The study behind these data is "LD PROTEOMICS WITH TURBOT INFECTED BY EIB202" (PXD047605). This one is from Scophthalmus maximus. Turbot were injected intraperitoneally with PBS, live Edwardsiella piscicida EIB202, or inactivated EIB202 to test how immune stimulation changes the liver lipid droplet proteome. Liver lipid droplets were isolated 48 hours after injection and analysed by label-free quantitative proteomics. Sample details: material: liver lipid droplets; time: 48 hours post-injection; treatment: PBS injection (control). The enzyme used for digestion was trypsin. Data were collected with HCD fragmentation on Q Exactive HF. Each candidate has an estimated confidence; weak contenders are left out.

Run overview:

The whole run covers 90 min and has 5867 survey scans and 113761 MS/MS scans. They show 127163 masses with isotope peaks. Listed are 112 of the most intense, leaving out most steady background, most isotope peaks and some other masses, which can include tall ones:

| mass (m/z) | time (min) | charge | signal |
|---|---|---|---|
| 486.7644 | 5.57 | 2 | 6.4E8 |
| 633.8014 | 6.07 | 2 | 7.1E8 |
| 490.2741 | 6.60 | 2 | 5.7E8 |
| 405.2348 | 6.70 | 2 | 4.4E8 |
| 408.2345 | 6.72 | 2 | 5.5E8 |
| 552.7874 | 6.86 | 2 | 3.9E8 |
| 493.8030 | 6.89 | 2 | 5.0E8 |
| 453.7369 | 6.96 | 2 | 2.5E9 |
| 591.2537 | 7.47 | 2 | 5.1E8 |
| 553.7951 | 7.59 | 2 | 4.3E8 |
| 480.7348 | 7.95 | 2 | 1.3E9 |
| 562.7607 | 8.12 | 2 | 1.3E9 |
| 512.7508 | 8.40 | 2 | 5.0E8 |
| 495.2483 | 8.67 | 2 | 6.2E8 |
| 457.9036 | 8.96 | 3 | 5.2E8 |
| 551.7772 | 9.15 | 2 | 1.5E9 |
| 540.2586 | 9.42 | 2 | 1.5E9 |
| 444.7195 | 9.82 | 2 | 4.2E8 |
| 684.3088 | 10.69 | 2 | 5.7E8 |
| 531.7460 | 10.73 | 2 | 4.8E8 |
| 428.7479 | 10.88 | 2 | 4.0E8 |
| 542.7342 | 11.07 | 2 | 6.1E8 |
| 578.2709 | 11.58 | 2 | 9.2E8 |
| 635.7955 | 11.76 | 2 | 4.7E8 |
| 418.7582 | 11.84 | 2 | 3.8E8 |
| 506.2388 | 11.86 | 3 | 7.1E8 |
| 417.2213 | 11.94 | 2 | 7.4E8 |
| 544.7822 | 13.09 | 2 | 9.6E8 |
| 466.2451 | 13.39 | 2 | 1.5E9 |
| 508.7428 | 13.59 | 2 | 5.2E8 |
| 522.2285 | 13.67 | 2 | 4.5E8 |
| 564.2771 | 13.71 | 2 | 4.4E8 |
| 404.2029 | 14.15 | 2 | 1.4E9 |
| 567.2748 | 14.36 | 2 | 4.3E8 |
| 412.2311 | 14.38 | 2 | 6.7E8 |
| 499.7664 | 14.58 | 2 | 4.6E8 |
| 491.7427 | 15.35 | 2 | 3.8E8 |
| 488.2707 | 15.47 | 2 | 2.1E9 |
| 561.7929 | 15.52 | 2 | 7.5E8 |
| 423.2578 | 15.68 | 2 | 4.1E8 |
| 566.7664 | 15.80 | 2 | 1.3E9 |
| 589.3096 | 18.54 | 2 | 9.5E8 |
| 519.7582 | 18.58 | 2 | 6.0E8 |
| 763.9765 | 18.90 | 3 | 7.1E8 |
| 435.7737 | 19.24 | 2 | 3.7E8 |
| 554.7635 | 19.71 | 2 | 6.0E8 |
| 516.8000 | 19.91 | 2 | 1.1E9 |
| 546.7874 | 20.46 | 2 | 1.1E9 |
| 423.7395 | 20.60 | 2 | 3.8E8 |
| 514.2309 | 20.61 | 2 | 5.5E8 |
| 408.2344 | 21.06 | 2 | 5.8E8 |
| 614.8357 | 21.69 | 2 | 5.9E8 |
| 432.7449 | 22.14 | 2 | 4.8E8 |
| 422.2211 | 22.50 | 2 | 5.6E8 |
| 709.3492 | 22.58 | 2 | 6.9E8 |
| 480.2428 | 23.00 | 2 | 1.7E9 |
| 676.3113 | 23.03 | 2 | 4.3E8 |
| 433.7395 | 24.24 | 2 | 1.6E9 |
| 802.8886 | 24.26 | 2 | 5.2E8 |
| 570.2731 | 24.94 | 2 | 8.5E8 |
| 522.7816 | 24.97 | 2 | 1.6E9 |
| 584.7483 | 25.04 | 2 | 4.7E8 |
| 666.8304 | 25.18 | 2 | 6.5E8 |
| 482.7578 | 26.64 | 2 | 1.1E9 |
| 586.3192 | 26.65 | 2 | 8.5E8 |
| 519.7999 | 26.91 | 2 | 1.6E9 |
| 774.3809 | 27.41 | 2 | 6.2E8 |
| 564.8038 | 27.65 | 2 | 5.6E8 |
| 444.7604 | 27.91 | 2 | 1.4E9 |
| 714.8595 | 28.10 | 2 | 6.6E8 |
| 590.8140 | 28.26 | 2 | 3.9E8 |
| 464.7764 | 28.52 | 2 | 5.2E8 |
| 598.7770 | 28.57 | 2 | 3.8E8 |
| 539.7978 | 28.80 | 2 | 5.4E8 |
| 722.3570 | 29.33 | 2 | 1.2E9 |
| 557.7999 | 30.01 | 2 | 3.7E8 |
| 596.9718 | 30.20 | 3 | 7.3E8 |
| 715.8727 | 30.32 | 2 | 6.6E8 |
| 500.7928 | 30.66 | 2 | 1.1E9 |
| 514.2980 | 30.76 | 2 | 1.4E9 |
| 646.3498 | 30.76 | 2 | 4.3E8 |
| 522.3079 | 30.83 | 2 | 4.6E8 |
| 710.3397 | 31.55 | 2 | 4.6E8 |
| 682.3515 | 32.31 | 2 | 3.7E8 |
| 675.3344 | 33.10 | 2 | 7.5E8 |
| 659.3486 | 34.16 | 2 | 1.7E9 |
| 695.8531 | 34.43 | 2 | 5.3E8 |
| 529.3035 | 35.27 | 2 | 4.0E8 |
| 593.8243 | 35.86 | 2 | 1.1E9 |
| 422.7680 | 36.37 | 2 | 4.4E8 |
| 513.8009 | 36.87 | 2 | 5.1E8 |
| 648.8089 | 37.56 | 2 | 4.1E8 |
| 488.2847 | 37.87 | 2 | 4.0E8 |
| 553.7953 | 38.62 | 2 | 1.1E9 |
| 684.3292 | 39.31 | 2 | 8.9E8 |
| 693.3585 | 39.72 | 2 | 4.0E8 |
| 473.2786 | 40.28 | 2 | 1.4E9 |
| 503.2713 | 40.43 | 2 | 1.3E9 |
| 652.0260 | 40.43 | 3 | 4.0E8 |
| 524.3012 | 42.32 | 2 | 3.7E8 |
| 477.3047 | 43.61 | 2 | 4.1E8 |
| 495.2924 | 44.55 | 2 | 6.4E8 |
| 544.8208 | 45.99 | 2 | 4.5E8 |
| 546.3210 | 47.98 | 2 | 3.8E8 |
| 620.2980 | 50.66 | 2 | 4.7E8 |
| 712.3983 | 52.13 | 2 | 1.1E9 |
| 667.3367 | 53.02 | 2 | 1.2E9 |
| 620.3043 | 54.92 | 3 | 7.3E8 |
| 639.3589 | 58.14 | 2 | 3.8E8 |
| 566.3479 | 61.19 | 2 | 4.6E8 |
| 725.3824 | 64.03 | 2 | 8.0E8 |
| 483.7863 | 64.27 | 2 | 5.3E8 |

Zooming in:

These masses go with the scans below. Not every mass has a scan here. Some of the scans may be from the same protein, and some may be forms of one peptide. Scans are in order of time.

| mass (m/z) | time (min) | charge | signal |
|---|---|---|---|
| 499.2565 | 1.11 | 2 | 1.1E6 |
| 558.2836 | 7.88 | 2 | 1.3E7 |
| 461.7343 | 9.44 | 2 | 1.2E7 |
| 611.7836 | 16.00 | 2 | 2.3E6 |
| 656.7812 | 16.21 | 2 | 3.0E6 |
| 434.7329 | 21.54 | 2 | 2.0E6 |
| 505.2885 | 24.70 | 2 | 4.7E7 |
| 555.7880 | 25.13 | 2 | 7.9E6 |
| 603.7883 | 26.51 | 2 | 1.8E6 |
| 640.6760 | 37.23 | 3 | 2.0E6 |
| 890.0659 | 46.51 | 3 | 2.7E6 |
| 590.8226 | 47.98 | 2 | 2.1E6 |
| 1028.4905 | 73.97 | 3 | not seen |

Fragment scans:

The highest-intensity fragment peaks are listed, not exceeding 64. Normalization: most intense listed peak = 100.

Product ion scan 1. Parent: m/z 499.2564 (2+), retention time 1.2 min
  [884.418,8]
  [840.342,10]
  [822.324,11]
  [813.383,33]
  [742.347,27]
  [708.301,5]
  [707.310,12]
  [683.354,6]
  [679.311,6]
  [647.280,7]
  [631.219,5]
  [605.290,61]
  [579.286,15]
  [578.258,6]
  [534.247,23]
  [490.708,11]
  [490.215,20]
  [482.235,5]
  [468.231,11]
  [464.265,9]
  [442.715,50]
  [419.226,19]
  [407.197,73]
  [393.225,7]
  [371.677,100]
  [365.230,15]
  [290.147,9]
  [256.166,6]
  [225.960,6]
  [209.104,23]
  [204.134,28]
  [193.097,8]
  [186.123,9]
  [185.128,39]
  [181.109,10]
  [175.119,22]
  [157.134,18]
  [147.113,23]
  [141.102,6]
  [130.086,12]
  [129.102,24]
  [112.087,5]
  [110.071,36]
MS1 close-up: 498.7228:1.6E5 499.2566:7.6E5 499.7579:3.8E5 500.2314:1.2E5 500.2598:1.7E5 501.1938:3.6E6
Likeliest peptide: LAAHADSQGK
Conf.: high
Protein: Thyroxine-binding globulin (F2P81_013554, A0A6A4SMT1)
Peak annotations: 371.68 y7^2; 407.20 y8^2; 605.29 y6; 442.72 y9^2; 185.13 b2; 110.07 Imm-H; 813.38 y8; 204.13 y2; 742.35 y7; 129.10 y1-18; 147.11 y1; 209.10 int(AH); 534.25 y5; 419.23 y4; 157.13 a2; 365.23 a4; 579.29 b6; 130.09 y1-17; 181.11 int(AH-28); 186.12 y2-18; 464.27 b5; 290.15 b6^2; 884.42 y9; 393.23 b4; 256.17 b3

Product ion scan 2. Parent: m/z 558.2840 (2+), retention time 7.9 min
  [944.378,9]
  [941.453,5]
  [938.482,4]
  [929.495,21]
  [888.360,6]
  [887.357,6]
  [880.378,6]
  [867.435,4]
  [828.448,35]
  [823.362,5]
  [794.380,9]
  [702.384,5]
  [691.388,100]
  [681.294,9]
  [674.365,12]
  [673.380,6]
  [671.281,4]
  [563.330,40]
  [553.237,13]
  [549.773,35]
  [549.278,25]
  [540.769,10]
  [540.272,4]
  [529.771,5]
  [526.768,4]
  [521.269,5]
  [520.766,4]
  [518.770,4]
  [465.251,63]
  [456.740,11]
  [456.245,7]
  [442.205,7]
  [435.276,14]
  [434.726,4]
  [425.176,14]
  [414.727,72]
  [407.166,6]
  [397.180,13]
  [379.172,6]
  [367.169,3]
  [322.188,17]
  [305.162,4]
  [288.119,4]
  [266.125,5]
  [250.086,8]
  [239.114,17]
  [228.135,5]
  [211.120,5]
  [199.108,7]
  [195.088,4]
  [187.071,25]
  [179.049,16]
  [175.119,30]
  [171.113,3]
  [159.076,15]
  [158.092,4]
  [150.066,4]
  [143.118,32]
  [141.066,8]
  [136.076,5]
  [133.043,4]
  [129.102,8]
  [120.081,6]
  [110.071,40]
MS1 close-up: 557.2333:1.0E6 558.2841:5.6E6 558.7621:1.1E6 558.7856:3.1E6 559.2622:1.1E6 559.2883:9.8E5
Likeliest peptide: GETHQQLFR
Conf.: high
Protein: Thyroxine-binding globulin (F2P81_013554, A0A6A4SMT1)
Peak annotations: 691.39 y5; 414.73 y6^2; 465.25 y7^2; 563.33 y4; 110.07 Imm-H; 549.77 precursor-17^2; 828.45 y6; 175.12 y1; 549.28 precursor-18^2; 187.07 b2; 929.50 y7; 239.11 int(TH); 322.19 y2; 159.08 a2; 435.28 y3; 425.18 b4; 397.18 a4; 553.24 b5; 674.37 y5-17; 456.74 y7-17^2; 681.29 b6; 794.38 b7; 456.25 y7-18^2; 120.08 Imm-F; 407.17 b4-18; 941.45 b8; 521.27 y8-18^2 isotope; 529.77 y8^2; 211.12 int(TH-28); 266.13 int(HQ); 520.77 y8-18^2; 305.16 y2-17; 158.09 y1-17; 288.12 b3

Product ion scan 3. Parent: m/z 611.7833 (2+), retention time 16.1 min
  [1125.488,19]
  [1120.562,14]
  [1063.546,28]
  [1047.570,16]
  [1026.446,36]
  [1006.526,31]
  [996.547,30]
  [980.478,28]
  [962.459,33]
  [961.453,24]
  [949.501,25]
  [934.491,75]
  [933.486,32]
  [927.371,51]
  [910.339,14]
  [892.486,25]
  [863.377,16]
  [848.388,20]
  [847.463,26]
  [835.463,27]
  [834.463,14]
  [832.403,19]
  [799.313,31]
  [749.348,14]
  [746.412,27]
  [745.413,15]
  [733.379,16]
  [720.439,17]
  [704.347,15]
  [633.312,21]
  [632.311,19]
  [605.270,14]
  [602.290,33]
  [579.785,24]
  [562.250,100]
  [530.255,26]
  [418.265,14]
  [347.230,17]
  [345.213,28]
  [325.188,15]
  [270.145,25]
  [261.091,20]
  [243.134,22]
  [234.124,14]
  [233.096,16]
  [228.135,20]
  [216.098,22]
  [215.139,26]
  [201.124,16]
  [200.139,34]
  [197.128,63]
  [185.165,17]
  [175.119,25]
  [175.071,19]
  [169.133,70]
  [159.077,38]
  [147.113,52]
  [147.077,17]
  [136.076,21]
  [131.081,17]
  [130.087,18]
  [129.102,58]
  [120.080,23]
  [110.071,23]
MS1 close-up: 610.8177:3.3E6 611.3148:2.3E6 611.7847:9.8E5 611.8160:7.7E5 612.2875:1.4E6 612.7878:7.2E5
Likeliest peptide: VPVQMM(ox)NMEK
Conf.: low
Alternative assignments: VPVQMMNM(ox)EK - very low; VPVQM(ox)MNMEK - very low
The peaks do not settle the modification site.
Protein: Thyroxine-binding globulin (F2P81_013554, A0A6A4SMT1)
Peak annotations for the leading candidate: 562.25 y9^2; 169.13 a2; 197.13 b2; 129.10 y1-18; 147.11 y1; 927.37 y7; 1026.45 y8; 799.31 y6; 530.26 y9-64^2; 579.79 precursor-64^2; 130.09 y1-17; 863.38 y7-64; 325.19 int(PVQ); 910.34 y7-17

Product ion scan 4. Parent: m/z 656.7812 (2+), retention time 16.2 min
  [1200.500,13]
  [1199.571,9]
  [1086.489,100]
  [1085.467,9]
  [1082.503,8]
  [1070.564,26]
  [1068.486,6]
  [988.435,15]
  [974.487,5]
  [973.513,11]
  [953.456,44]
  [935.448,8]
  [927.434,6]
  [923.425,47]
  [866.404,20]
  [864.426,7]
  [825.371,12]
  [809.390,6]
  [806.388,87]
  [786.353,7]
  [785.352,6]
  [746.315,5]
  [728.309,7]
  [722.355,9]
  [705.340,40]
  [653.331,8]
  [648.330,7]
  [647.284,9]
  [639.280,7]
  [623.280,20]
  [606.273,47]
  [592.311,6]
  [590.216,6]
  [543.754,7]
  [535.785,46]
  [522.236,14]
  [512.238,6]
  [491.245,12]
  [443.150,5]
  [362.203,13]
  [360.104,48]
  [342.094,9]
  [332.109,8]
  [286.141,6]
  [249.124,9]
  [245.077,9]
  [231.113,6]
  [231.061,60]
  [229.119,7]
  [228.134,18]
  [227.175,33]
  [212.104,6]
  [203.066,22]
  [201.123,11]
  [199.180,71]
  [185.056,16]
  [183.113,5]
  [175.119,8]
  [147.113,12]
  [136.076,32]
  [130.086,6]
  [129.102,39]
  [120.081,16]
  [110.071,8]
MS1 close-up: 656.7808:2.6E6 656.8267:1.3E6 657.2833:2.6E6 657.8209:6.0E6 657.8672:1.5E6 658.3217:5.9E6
Likeliest peptide: DDEFTVDENTK
Conf.: high
Protein: Thyroxine-binding globulin (F2P81_013554, A0A6A4SMT1)
Peak annotations: 806.39 y7; 231.06 b2; 360.10 b3; 606.27 y5; 953.46 y8; 705.34 y6; 129.10 y1-18; 203.07 a2; 120.08 Imm-F; 362.20 y3; 147.11 y1; 491.25 y4; 342.09 b3-18; 332.11 a3; 935.45 y8-18; 1082.50 y9; 130.09 y1-17
Likely also present: IIYGGSVTGGTC(cam)K (2+, m/z 656.83): 227.18 b2; 522.24 y5; 623.28 y6; 722.36 y7; 866.40 y9; 923.43 y10; 1086.49 y11; 1199.57 y12

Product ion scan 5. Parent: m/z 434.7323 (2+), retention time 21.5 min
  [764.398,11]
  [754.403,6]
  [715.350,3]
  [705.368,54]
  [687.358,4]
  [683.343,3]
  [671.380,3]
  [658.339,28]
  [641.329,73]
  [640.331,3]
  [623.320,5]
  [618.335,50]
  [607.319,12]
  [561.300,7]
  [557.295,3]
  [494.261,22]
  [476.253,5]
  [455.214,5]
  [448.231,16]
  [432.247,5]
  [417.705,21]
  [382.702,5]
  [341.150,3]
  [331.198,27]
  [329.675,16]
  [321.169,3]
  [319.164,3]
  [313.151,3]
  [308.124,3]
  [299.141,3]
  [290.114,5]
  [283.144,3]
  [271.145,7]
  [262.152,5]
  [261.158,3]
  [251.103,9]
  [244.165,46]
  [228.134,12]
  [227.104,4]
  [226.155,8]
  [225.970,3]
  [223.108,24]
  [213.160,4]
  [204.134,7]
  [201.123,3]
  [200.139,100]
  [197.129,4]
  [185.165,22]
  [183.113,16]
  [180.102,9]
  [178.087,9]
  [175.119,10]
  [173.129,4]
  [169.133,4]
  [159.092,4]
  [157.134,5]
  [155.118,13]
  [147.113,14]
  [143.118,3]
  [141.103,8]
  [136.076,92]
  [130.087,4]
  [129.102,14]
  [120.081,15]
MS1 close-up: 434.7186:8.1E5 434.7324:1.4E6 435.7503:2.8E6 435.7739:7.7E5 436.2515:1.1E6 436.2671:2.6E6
Likeliest peptide: NIFYSPK
Conf.: high
Protein: Thyroxine-binding globulin (F2P81_013554, A0A6A4SMT1)
Peak annotations: 200.14 a2; 136.08 Imm-Y; 641.33 y5; 244.17 y2; 331.20 y3; 223.11 int(YS-28); 494.26 y4; 120.08 Imm-F; 147.11 y1; 129.10 y1-18; 228.13 b2; 251.10 int(YS); 226.16 y2-18; 476.25 y4-18; 623.32 y5-18; 130.09 y1-17; 261.16 int(IF); 321.17 y5^2

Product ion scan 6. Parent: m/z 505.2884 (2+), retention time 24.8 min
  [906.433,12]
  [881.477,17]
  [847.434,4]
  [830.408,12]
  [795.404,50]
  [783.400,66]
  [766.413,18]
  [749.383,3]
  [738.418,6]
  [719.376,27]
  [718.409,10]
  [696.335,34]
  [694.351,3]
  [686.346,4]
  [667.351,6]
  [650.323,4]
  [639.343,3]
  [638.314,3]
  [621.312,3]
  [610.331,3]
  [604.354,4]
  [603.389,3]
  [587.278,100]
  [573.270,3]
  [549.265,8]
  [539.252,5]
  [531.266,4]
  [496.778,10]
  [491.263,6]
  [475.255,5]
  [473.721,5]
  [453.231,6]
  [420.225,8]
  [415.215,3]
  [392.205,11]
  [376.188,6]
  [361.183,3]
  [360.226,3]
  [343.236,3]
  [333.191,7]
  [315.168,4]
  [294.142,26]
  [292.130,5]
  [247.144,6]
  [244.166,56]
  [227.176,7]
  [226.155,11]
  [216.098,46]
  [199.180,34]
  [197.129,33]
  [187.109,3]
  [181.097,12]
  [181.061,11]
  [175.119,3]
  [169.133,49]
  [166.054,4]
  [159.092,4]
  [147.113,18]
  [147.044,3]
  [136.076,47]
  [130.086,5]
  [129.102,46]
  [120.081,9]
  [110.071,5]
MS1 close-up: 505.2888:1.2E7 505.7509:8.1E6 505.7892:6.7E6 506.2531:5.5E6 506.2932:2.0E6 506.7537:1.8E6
Likeliest peptide: KYDIFVPK
Conf.: high
Protein: Thyroxine-binding globulin (F2P81_013554, A0A6A4SMT1)
Peak annotations: 244.17 y2; 136.08 Imm-Y; 129.10 y1-18; 766.41 b6; 147.11 y1; 881.48 y7; 226.16 y2-18; 496.78 precursor-17^2; 718.41 y6; 120.08 Imm-F; 667.35 b5; 738.42 a6; 376.19 int(DIF); 130.09 y1-17; 539.25 int(YDIF); 475.26 int(DIFV); 650.32 b5-17; 603.39 y5; 749.38 b6-17; 343.24 y3; 360.23 int(IFV)
Likely also present: SQVFESWK (2+, m/z 505.75): 216.10 b2; 315.17 b3; 333.19 y2; 420.23 y3; 549.27 y4; 696.34 y5; 795.40 y6

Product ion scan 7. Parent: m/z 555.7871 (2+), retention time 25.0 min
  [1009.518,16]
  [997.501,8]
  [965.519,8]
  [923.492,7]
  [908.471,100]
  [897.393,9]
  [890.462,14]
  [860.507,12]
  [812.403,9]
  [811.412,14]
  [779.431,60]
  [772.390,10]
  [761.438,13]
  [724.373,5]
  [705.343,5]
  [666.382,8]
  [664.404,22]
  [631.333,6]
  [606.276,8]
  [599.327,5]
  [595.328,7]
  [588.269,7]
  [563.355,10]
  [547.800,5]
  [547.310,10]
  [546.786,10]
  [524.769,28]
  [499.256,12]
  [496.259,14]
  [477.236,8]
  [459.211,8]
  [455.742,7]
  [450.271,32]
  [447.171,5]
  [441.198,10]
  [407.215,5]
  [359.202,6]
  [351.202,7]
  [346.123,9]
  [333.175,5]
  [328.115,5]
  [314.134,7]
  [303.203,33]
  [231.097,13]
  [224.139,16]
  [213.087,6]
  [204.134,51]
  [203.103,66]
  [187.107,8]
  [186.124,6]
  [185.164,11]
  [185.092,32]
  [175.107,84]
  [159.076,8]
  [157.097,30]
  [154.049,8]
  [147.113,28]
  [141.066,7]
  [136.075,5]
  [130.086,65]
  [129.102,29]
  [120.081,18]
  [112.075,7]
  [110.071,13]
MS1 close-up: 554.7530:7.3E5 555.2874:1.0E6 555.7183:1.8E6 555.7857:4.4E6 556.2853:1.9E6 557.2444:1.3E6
Likeliest peptide: TTEDTLFVGK
Conf.: high
Protein: Thyroxine-binding globulin (F2P81_013554, A0A6A4SMT1)
Peak annotations: 908.47 y8; 175.11 a2; 203.10 b2; 130.09 y1-17; 779.43 y7; 204.13 y2; 303.20 y3; 185.09 b2-18; 450.27 y4; 157.10 int(VG); 129.10 y1-18; 147.11 y1; 664.40 y6; 120.08 Imm-F; 1009.52 y9; 496.26 y9-18^2; 890.46 y8-18; 231.10 int(TE); 563.36 y5; 546.79 precursor-18^2; 346.12 int(TED); 477.24 int(DTLF); 459.21 int(EDTL); 187.11 y2-17; 314.13 b3-18; 213.09 int(TE-18); 186.12 y2-18; 447.17 b4; 328.12 int(TED-18)

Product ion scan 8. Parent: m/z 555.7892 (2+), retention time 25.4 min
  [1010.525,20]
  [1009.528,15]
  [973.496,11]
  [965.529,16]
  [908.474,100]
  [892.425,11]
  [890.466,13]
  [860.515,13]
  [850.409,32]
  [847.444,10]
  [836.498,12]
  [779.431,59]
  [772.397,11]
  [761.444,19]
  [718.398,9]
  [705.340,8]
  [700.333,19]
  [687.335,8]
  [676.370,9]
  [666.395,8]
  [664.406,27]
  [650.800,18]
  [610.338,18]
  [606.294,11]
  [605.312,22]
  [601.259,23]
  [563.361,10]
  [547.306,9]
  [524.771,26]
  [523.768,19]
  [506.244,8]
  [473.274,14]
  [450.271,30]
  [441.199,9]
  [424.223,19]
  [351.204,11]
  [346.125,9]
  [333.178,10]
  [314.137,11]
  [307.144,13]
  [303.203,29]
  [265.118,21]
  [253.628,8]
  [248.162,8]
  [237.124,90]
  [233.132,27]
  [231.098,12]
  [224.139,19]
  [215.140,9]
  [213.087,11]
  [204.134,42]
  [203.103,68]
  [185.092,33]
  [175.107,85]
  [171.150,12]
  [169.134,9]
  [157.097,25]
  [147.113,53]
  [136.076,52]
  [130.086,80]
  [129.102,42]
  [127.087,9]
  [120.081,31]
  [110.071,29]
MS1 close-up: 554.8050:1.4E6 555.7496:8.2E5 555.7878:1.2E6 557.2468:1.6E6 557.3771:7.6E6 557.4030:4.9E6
Same precursor as scan 7 and at about the same time. Shared peaks include that scan's y2, y3, y4, y5, y6, y7, y8 and y9.
Likeliest peptide: TTEDTLFVGK
Conf.: high
Protein: Thyroxine-binding globulin (F2P81_013554, A0A6A4SMT1)
Peak annotations: 908.47 y8; 175.11 a2; 130.09 y1-17; 203.10 b2; 779.43 y7; 147.11 y1; 204.13 y2; 129.10 y1-18; 185.09 b2-18; 120.08 Imm-F; 450.27 y4; 303.20 y3; 664.41 y6; 157.10 int(VG); 1009.53 y9; 890.47 y8-18; 231.10 int(TE); 314.14 b3-18; 213.09 int(TE-18); 563.36 y5; 215.14 int(TL); 346.13 int(TED)

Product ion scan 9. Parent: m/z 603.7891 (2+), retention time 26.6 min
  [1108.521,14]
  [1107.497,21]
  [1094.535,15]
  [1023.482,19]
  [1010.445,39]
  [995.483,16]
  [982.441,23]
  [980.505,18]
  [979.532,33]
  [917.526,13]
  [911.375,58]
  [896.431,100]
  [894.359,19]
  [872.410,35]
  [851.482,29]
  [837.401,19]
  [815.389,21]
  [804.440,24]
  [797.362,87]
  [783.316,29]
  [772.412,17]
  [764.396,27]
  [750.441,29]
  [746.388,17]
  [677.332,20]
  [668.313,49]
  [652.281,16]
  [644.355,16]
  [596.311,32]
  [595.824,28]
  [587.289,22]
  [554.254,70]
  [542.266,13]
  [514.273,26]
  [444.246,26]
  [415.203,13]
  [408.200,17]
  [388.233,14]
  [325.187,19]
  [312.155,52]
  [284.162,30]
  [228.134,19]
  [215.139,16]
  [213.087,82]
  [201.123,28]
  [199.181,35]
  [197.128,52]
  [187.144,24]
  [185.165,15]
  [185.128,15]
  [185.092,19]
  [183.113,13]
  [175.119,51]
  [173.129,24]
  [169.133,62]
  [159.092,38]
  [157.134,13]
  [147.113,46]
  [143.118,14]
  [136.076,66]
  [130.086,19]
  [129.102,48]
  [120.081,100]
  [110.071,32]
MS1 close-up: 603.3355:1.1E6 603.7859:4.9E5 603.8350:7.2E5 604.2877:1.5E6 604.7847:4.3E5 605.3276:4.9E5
Likeliest peptide: VPVQMMNMEK
Conf.: high
Protein: Thyroxine-binding globulin (F2P81_013554, A0A6A4SMT1)
Peak annotations: 554.25 y9^2; 169.13 a2; 911.38 y7; 197.13 b2; 129.10 y1-18; 147.11 y1; 1010.45 y8; 783.32 y6; 1107.50 y9; 130.09 y1-17; 325.19 int(PVQ); 894.36 y7-17; 652.28 y5

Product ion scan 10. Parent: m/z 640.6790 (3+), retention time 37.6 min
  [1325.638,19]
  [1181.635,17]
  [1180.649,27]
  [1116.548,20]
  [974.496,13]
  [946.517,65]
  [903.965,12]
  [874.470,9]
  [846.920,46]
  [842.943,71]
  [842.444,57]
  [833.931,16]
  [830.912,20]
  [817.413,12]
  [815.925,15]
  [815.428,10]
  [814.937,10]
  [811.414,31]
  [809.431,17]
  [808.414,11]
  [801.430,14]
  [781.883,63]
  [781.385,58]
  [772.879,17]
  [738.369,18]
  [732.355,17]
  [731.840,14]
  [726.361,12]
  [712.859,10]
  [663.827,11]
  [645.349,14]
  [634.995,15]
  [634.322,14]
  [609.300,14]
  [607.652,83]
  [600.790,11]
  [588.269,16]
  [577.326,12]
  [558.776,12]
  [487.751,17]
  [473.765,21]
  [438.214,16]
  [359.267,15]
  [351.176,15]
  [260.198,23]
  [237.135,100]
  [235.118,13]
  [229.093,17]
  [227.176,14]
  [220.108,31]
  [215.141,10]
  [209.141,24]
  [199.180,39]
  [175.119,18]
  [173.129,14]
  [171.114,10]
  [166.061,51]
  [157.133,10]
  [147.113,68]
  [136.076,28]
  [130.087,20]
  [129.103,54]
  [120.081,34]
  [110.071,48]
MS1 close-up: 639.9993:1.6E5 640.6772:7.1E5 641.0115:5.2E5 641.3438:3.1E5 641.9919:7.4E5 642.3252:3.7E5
Likeliest peptide: VHNNFKPHPDFLDVLK
Conf.: fairly high
Protein: Thyroxine-binding globulin (F2P81_013554, A0A6A4SMT1)
Peak annotations: 237.14 b2; 607.65 y15^3; 842.94 y14^2 isotope; 147.11 y1; 946.52 y8; 781.88 b13^2 isotope; 781.39 b13^2; 842.44 y14^2; 129.10 y1-18; 110.07 Imm-H; 120.08 Imm-F; 209.14 a2; 260.20 y2; 473.77 y8^2; 130.09 y1-17; 830.91 b14^2; 229.09 int(NN); 487.75 b8^2; 588.27 int(PDFLD); 833.93 y14-17^2; 635.00 precursor-17^3; 351.18 b3; 359.27 y3; 974.50 b8; 235.12 int(PH)

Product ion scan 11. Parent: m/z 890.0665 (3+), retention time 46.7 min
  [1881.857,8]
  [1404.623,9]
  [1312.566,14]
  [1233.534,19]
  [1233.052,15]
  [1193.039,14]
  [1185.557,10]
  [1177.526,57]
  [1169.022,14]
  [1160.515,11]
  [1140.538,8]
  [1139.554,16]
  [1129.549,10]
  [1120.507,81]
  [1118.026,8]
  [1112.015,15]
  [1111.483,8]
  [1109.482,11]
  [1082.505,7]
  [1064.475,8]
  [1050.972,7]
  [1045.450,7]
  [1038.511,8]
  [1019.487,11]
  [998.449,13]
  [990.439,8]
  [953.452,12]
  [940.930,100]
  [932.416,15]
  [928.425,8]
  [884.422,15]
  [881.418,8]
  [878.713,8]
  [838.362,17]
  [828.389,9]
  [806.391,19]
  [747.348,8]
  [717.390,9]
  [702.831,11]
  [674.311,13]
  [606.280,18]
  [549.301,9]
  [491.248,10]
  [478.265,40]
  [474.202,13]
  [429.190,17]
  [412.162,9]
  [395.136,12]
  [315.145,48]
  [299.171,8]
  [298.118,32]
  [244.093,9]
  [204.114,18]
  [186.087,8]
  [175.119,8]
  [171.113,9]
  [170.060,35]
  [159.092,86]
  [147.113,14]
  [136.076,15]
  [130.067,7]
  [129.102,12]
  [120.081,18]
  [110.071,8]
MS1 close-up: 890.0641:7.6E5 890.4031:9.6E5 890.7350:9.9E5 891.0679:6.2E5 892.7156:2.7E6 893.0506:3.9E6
Relative to scan 4, the neutral mass is about 1355.63 Da heavier. Recurring here: scan 4's y1, y4, y5, y7, y8 and y9.
Likeliest peptide: WQNPFDPQNTKDDEFTVDENTK
Conf.: high
Protein: Thyroxine-binding globulin (F2P81_013554, A0A6A4SMT1)
Peak annotations: 940.93 y16^2; 159.09 Imm-W; 1120.51 y19^2; 1177.53 y20^2; 315.15 b2; 298.12 b2-17; 806.39 y7; 120.08 Imm-F; 606.28 y5; 429.19 b3; 932.42 y16-17^2; 1233.05 y21-17^2; 147.11 y1; 1169.02 y20-17^2; 1312.57 y11; 474.20 int(NPFD); 998.45 y17^2; 129.10 y1-18; 953.45 y8; 1109.48 b9-18; 491.25 y4; 412.16 b3-17; 828.39 y14^2; 244.09 int(EN); 1111.48 y19-18^2; 1064.48 y9-18; 1082.51 y9

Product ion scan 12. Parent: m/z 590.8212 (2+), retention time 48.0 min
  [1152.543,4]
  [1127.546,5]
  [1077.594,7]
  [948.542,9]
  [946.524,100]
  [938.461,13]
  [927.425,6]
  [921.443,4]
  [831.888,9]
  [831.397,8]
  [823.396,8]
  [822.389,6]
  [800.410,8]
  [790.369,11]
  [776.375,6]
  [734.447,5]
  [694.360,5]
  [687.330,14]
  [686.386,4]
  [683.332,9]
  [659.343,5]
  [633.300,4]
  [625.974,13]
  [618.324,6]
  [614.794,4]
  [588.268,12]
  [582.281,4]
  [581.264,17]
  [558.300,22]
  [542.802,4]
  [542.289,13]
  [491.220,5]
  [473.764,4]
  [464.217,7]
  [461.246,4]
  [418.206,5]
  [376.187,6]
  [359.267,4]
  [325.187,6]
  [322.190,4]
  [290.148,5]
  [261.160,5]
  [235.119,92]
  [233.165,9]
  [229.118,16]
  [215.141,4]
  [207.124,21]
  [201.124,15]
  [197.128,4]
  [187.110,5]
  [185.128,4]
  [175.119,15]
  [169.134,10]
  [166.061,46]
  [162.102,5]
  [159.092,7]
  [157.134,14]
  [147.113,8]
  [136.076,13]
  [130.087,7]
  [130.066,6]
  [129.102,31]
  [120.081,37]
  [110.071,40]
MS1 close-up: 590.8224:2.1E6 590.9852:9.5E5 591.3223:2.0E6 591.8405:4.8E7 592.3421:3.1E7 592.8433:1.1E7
Relative to scan 10, the neutral mass is about 739.39 Da lighter. Shared peaks include scan 10's y1, y3, y8 and y8^2.
Likeliest peptide: PHPDFLDVLK
Conf.: high
Protein: Thyroxine-binding globulin (F2P81_013554, A0A6A4SMT1)
Peak annotations: 946.52 y8; 235.12 b2; 110.07 Imm-H; 120.08 Imm-F; 129.10 y1-18; 207.12 a2; 229.12 int(LD); 201.12 int(LD-28); 687.33 int(PDFLDV); 542.29 y9^2; 588.27 int(PDFLD); 233.17 int(FL-28); 147.11 y1; 130.09 y1-17; 376.19 int(DFL); 822.39 b7; 734.45 y6; 261.16 int(FL); 921.44 b8; 473.76 y8^2; 359.27 y3

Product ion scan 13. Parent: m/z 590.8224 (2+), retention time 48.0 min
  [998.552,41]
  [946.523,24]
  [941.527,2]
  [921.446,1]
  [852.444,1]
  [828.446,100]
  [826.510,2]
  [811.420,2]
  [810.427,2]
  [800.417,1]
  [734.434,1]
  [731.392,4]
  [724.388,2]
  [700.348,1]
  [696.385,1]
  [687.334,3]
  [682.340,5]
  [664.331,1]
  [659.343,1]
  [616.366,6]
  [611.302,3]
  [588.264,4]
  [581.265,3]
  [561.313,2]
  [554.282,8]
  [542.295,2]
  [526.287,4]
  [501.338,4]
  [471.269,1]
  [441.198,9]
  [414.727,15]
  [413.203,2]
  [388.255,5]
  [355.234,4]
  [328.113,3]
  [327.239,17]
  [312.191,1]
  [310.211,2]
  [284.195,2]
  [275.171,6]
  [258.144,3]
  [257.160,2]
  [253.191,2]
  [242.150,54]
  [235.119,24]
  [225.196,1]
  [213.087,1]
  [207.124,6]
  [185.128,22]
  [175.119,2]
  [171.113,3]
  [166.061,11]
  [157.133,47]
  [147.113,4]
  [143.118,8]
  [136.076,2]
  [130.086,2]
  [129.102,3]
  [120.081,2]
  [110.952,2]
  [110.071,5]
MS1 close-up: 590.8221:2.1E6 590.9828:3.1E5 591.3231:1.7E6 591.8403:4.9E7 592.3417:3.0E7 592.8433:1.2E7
Same precursor as scan 12 and at about the same time. The peaks in common include that scan's b2, b8, y1, y8 and y9^2.
Likeliest peptide: PHPDFLDVLK
Conf.: medium
Protein: Thyroxine-binding globulin (F2P81_013554, A0A6A4SMT1), if the peptide is right
Peak annotations: 235.12 b2; 946.52 y8; 207.12 a2; 110.07 Imm-H; 147.11 y1; 129.10 y1-18; 120.08 Imm-F; 542.30 y9^2; 130.09 y1-17; 921.45 b8

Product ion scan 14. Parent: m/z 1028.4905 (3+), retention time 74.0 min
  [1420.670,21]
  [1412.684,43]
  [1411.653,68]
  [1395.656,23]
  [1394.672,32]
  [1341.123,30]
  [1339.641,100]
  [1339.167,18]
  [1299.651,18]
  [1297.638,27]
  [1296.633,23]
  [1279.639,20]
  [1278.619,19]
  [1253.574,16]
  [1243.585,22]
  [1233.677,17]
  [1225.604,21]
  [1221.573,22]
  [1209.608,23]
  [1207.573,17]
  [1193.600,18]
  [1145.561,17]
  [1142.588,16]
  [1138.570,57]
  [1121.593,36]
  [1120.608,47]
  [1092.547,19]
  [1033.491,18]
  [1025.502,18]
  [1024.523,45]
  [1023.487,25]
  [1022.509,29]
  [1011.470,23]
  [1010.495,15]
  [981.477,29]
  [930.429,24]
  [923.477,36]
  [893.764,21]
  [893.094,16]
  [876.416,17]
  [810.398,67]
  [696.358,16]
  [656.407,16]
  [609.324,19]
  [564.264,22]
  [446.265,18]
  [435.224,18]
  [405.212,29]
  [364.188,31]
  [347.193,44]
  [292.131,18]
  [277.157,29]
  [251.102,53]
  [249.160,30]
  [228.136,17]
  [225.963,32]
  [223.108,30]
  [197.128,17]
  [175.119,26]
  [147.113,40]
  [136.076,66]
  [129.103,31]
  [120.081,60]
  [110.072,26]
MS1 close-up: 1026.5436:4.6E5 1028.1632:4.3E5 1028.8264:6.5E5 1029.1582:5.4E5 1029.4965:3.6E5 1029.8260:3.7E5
Likeliest peptide: SYLAEGFNVDFTNTIDSANTINSYVAEK
Conf.: high
Protein: Thyroxine-binding globulin (F2P81_013554, A0A6A4SMT1)
Peak annotations: 1411.65 y13; 810.40 y7; 136.08 Imm-Y; 120.08 Imm-F; 1138.57 y10; 251.10 b2; 1024.52 y9; 347.19 y3; 147.11 y1; 923.48 y8; 129.10 y1-18; 364.19 b3; 223.11 a2; 249.16 int(YL-28); 981.48 b9; 277.16 int(YL); 1297.64 y12 isotope; 1209.61 y11; 1296.63 y12; 1243.59 b11; 564.26 b5; 1279.64 y12-17; 1092.55 y20-18^2; 1278.62 y12-18; 609.32 y5; 446.27 y4; 435.22 b4; 228.14 int(IN); 696.36 y6

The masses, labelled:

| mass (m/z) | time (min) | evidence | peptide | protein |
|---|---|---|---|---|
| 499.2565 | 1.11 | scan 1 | LAAHADSQGK | Thyroxine-binding globulin (A0A6A4SMT1) |
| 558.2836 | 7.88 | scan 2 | GETHQQLFR | Thyroxine-binding globulin (A0A6A4SMT1) |
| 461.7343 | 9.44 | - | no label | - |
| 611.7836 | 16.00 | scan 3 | VPVQMM(ox)NMEK (site uncertain) | Thyroxine-binding globulin (A0A6A4SMT1) |
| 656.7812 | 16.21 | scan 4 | DDEFTVDENTK | Thyroxine-binding globulin (A0A6A4SMT1) |
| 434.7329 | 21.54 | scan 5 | NIFYSPK | Thyroxine-binding globulin (A0A6A4SMT1) |
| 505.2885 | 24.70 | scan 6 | KYDIFVPK | Thyroxine-binding globulin (A0A6A4SMT1) |
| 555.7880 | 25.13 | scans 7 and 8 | TTEDTLFVGK | Thyroxine-binding globulin (A0A6A4SMT1) |
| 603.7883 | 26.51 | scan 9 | VPVQMMNMEK | Thyroxine-binding globulin (A0A6A4SMT1) |
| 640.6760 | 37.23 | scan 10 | VHNNFKPHPDFLDVLK | Thyroxine-binding globulin (A0A6A4SMT1) |
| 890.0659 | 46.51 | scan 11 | WQNPFDPQNTKDDEFTVDENTK | Thyroxine-binding globulin (A0A6A4SMT1) |
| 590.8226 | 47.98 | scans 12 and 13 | PHPDFLDVLK | Thyroxine-binding globulin (A0A6A4SMT1) |
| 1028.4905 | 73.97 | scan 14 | SYLAEGFNVDFTNTIDSANTINSYVAEK | Thyroxine-binding globulin (A0A6A4SMT1) |

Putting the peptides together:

- Scans 1, 2, 3, 4, 5, 6, 7, 8, 9, 10, 11, 12 and 14: 11 peptides of Thyroxine-binding globulin (F2P81_013554, A0A6A4SMT1). These scans cover residues 58-74, 89-97, 138-153, 155-182, 212-243, 299-306 and 396-405 of its 411 residues. Scan 13 may belong here too.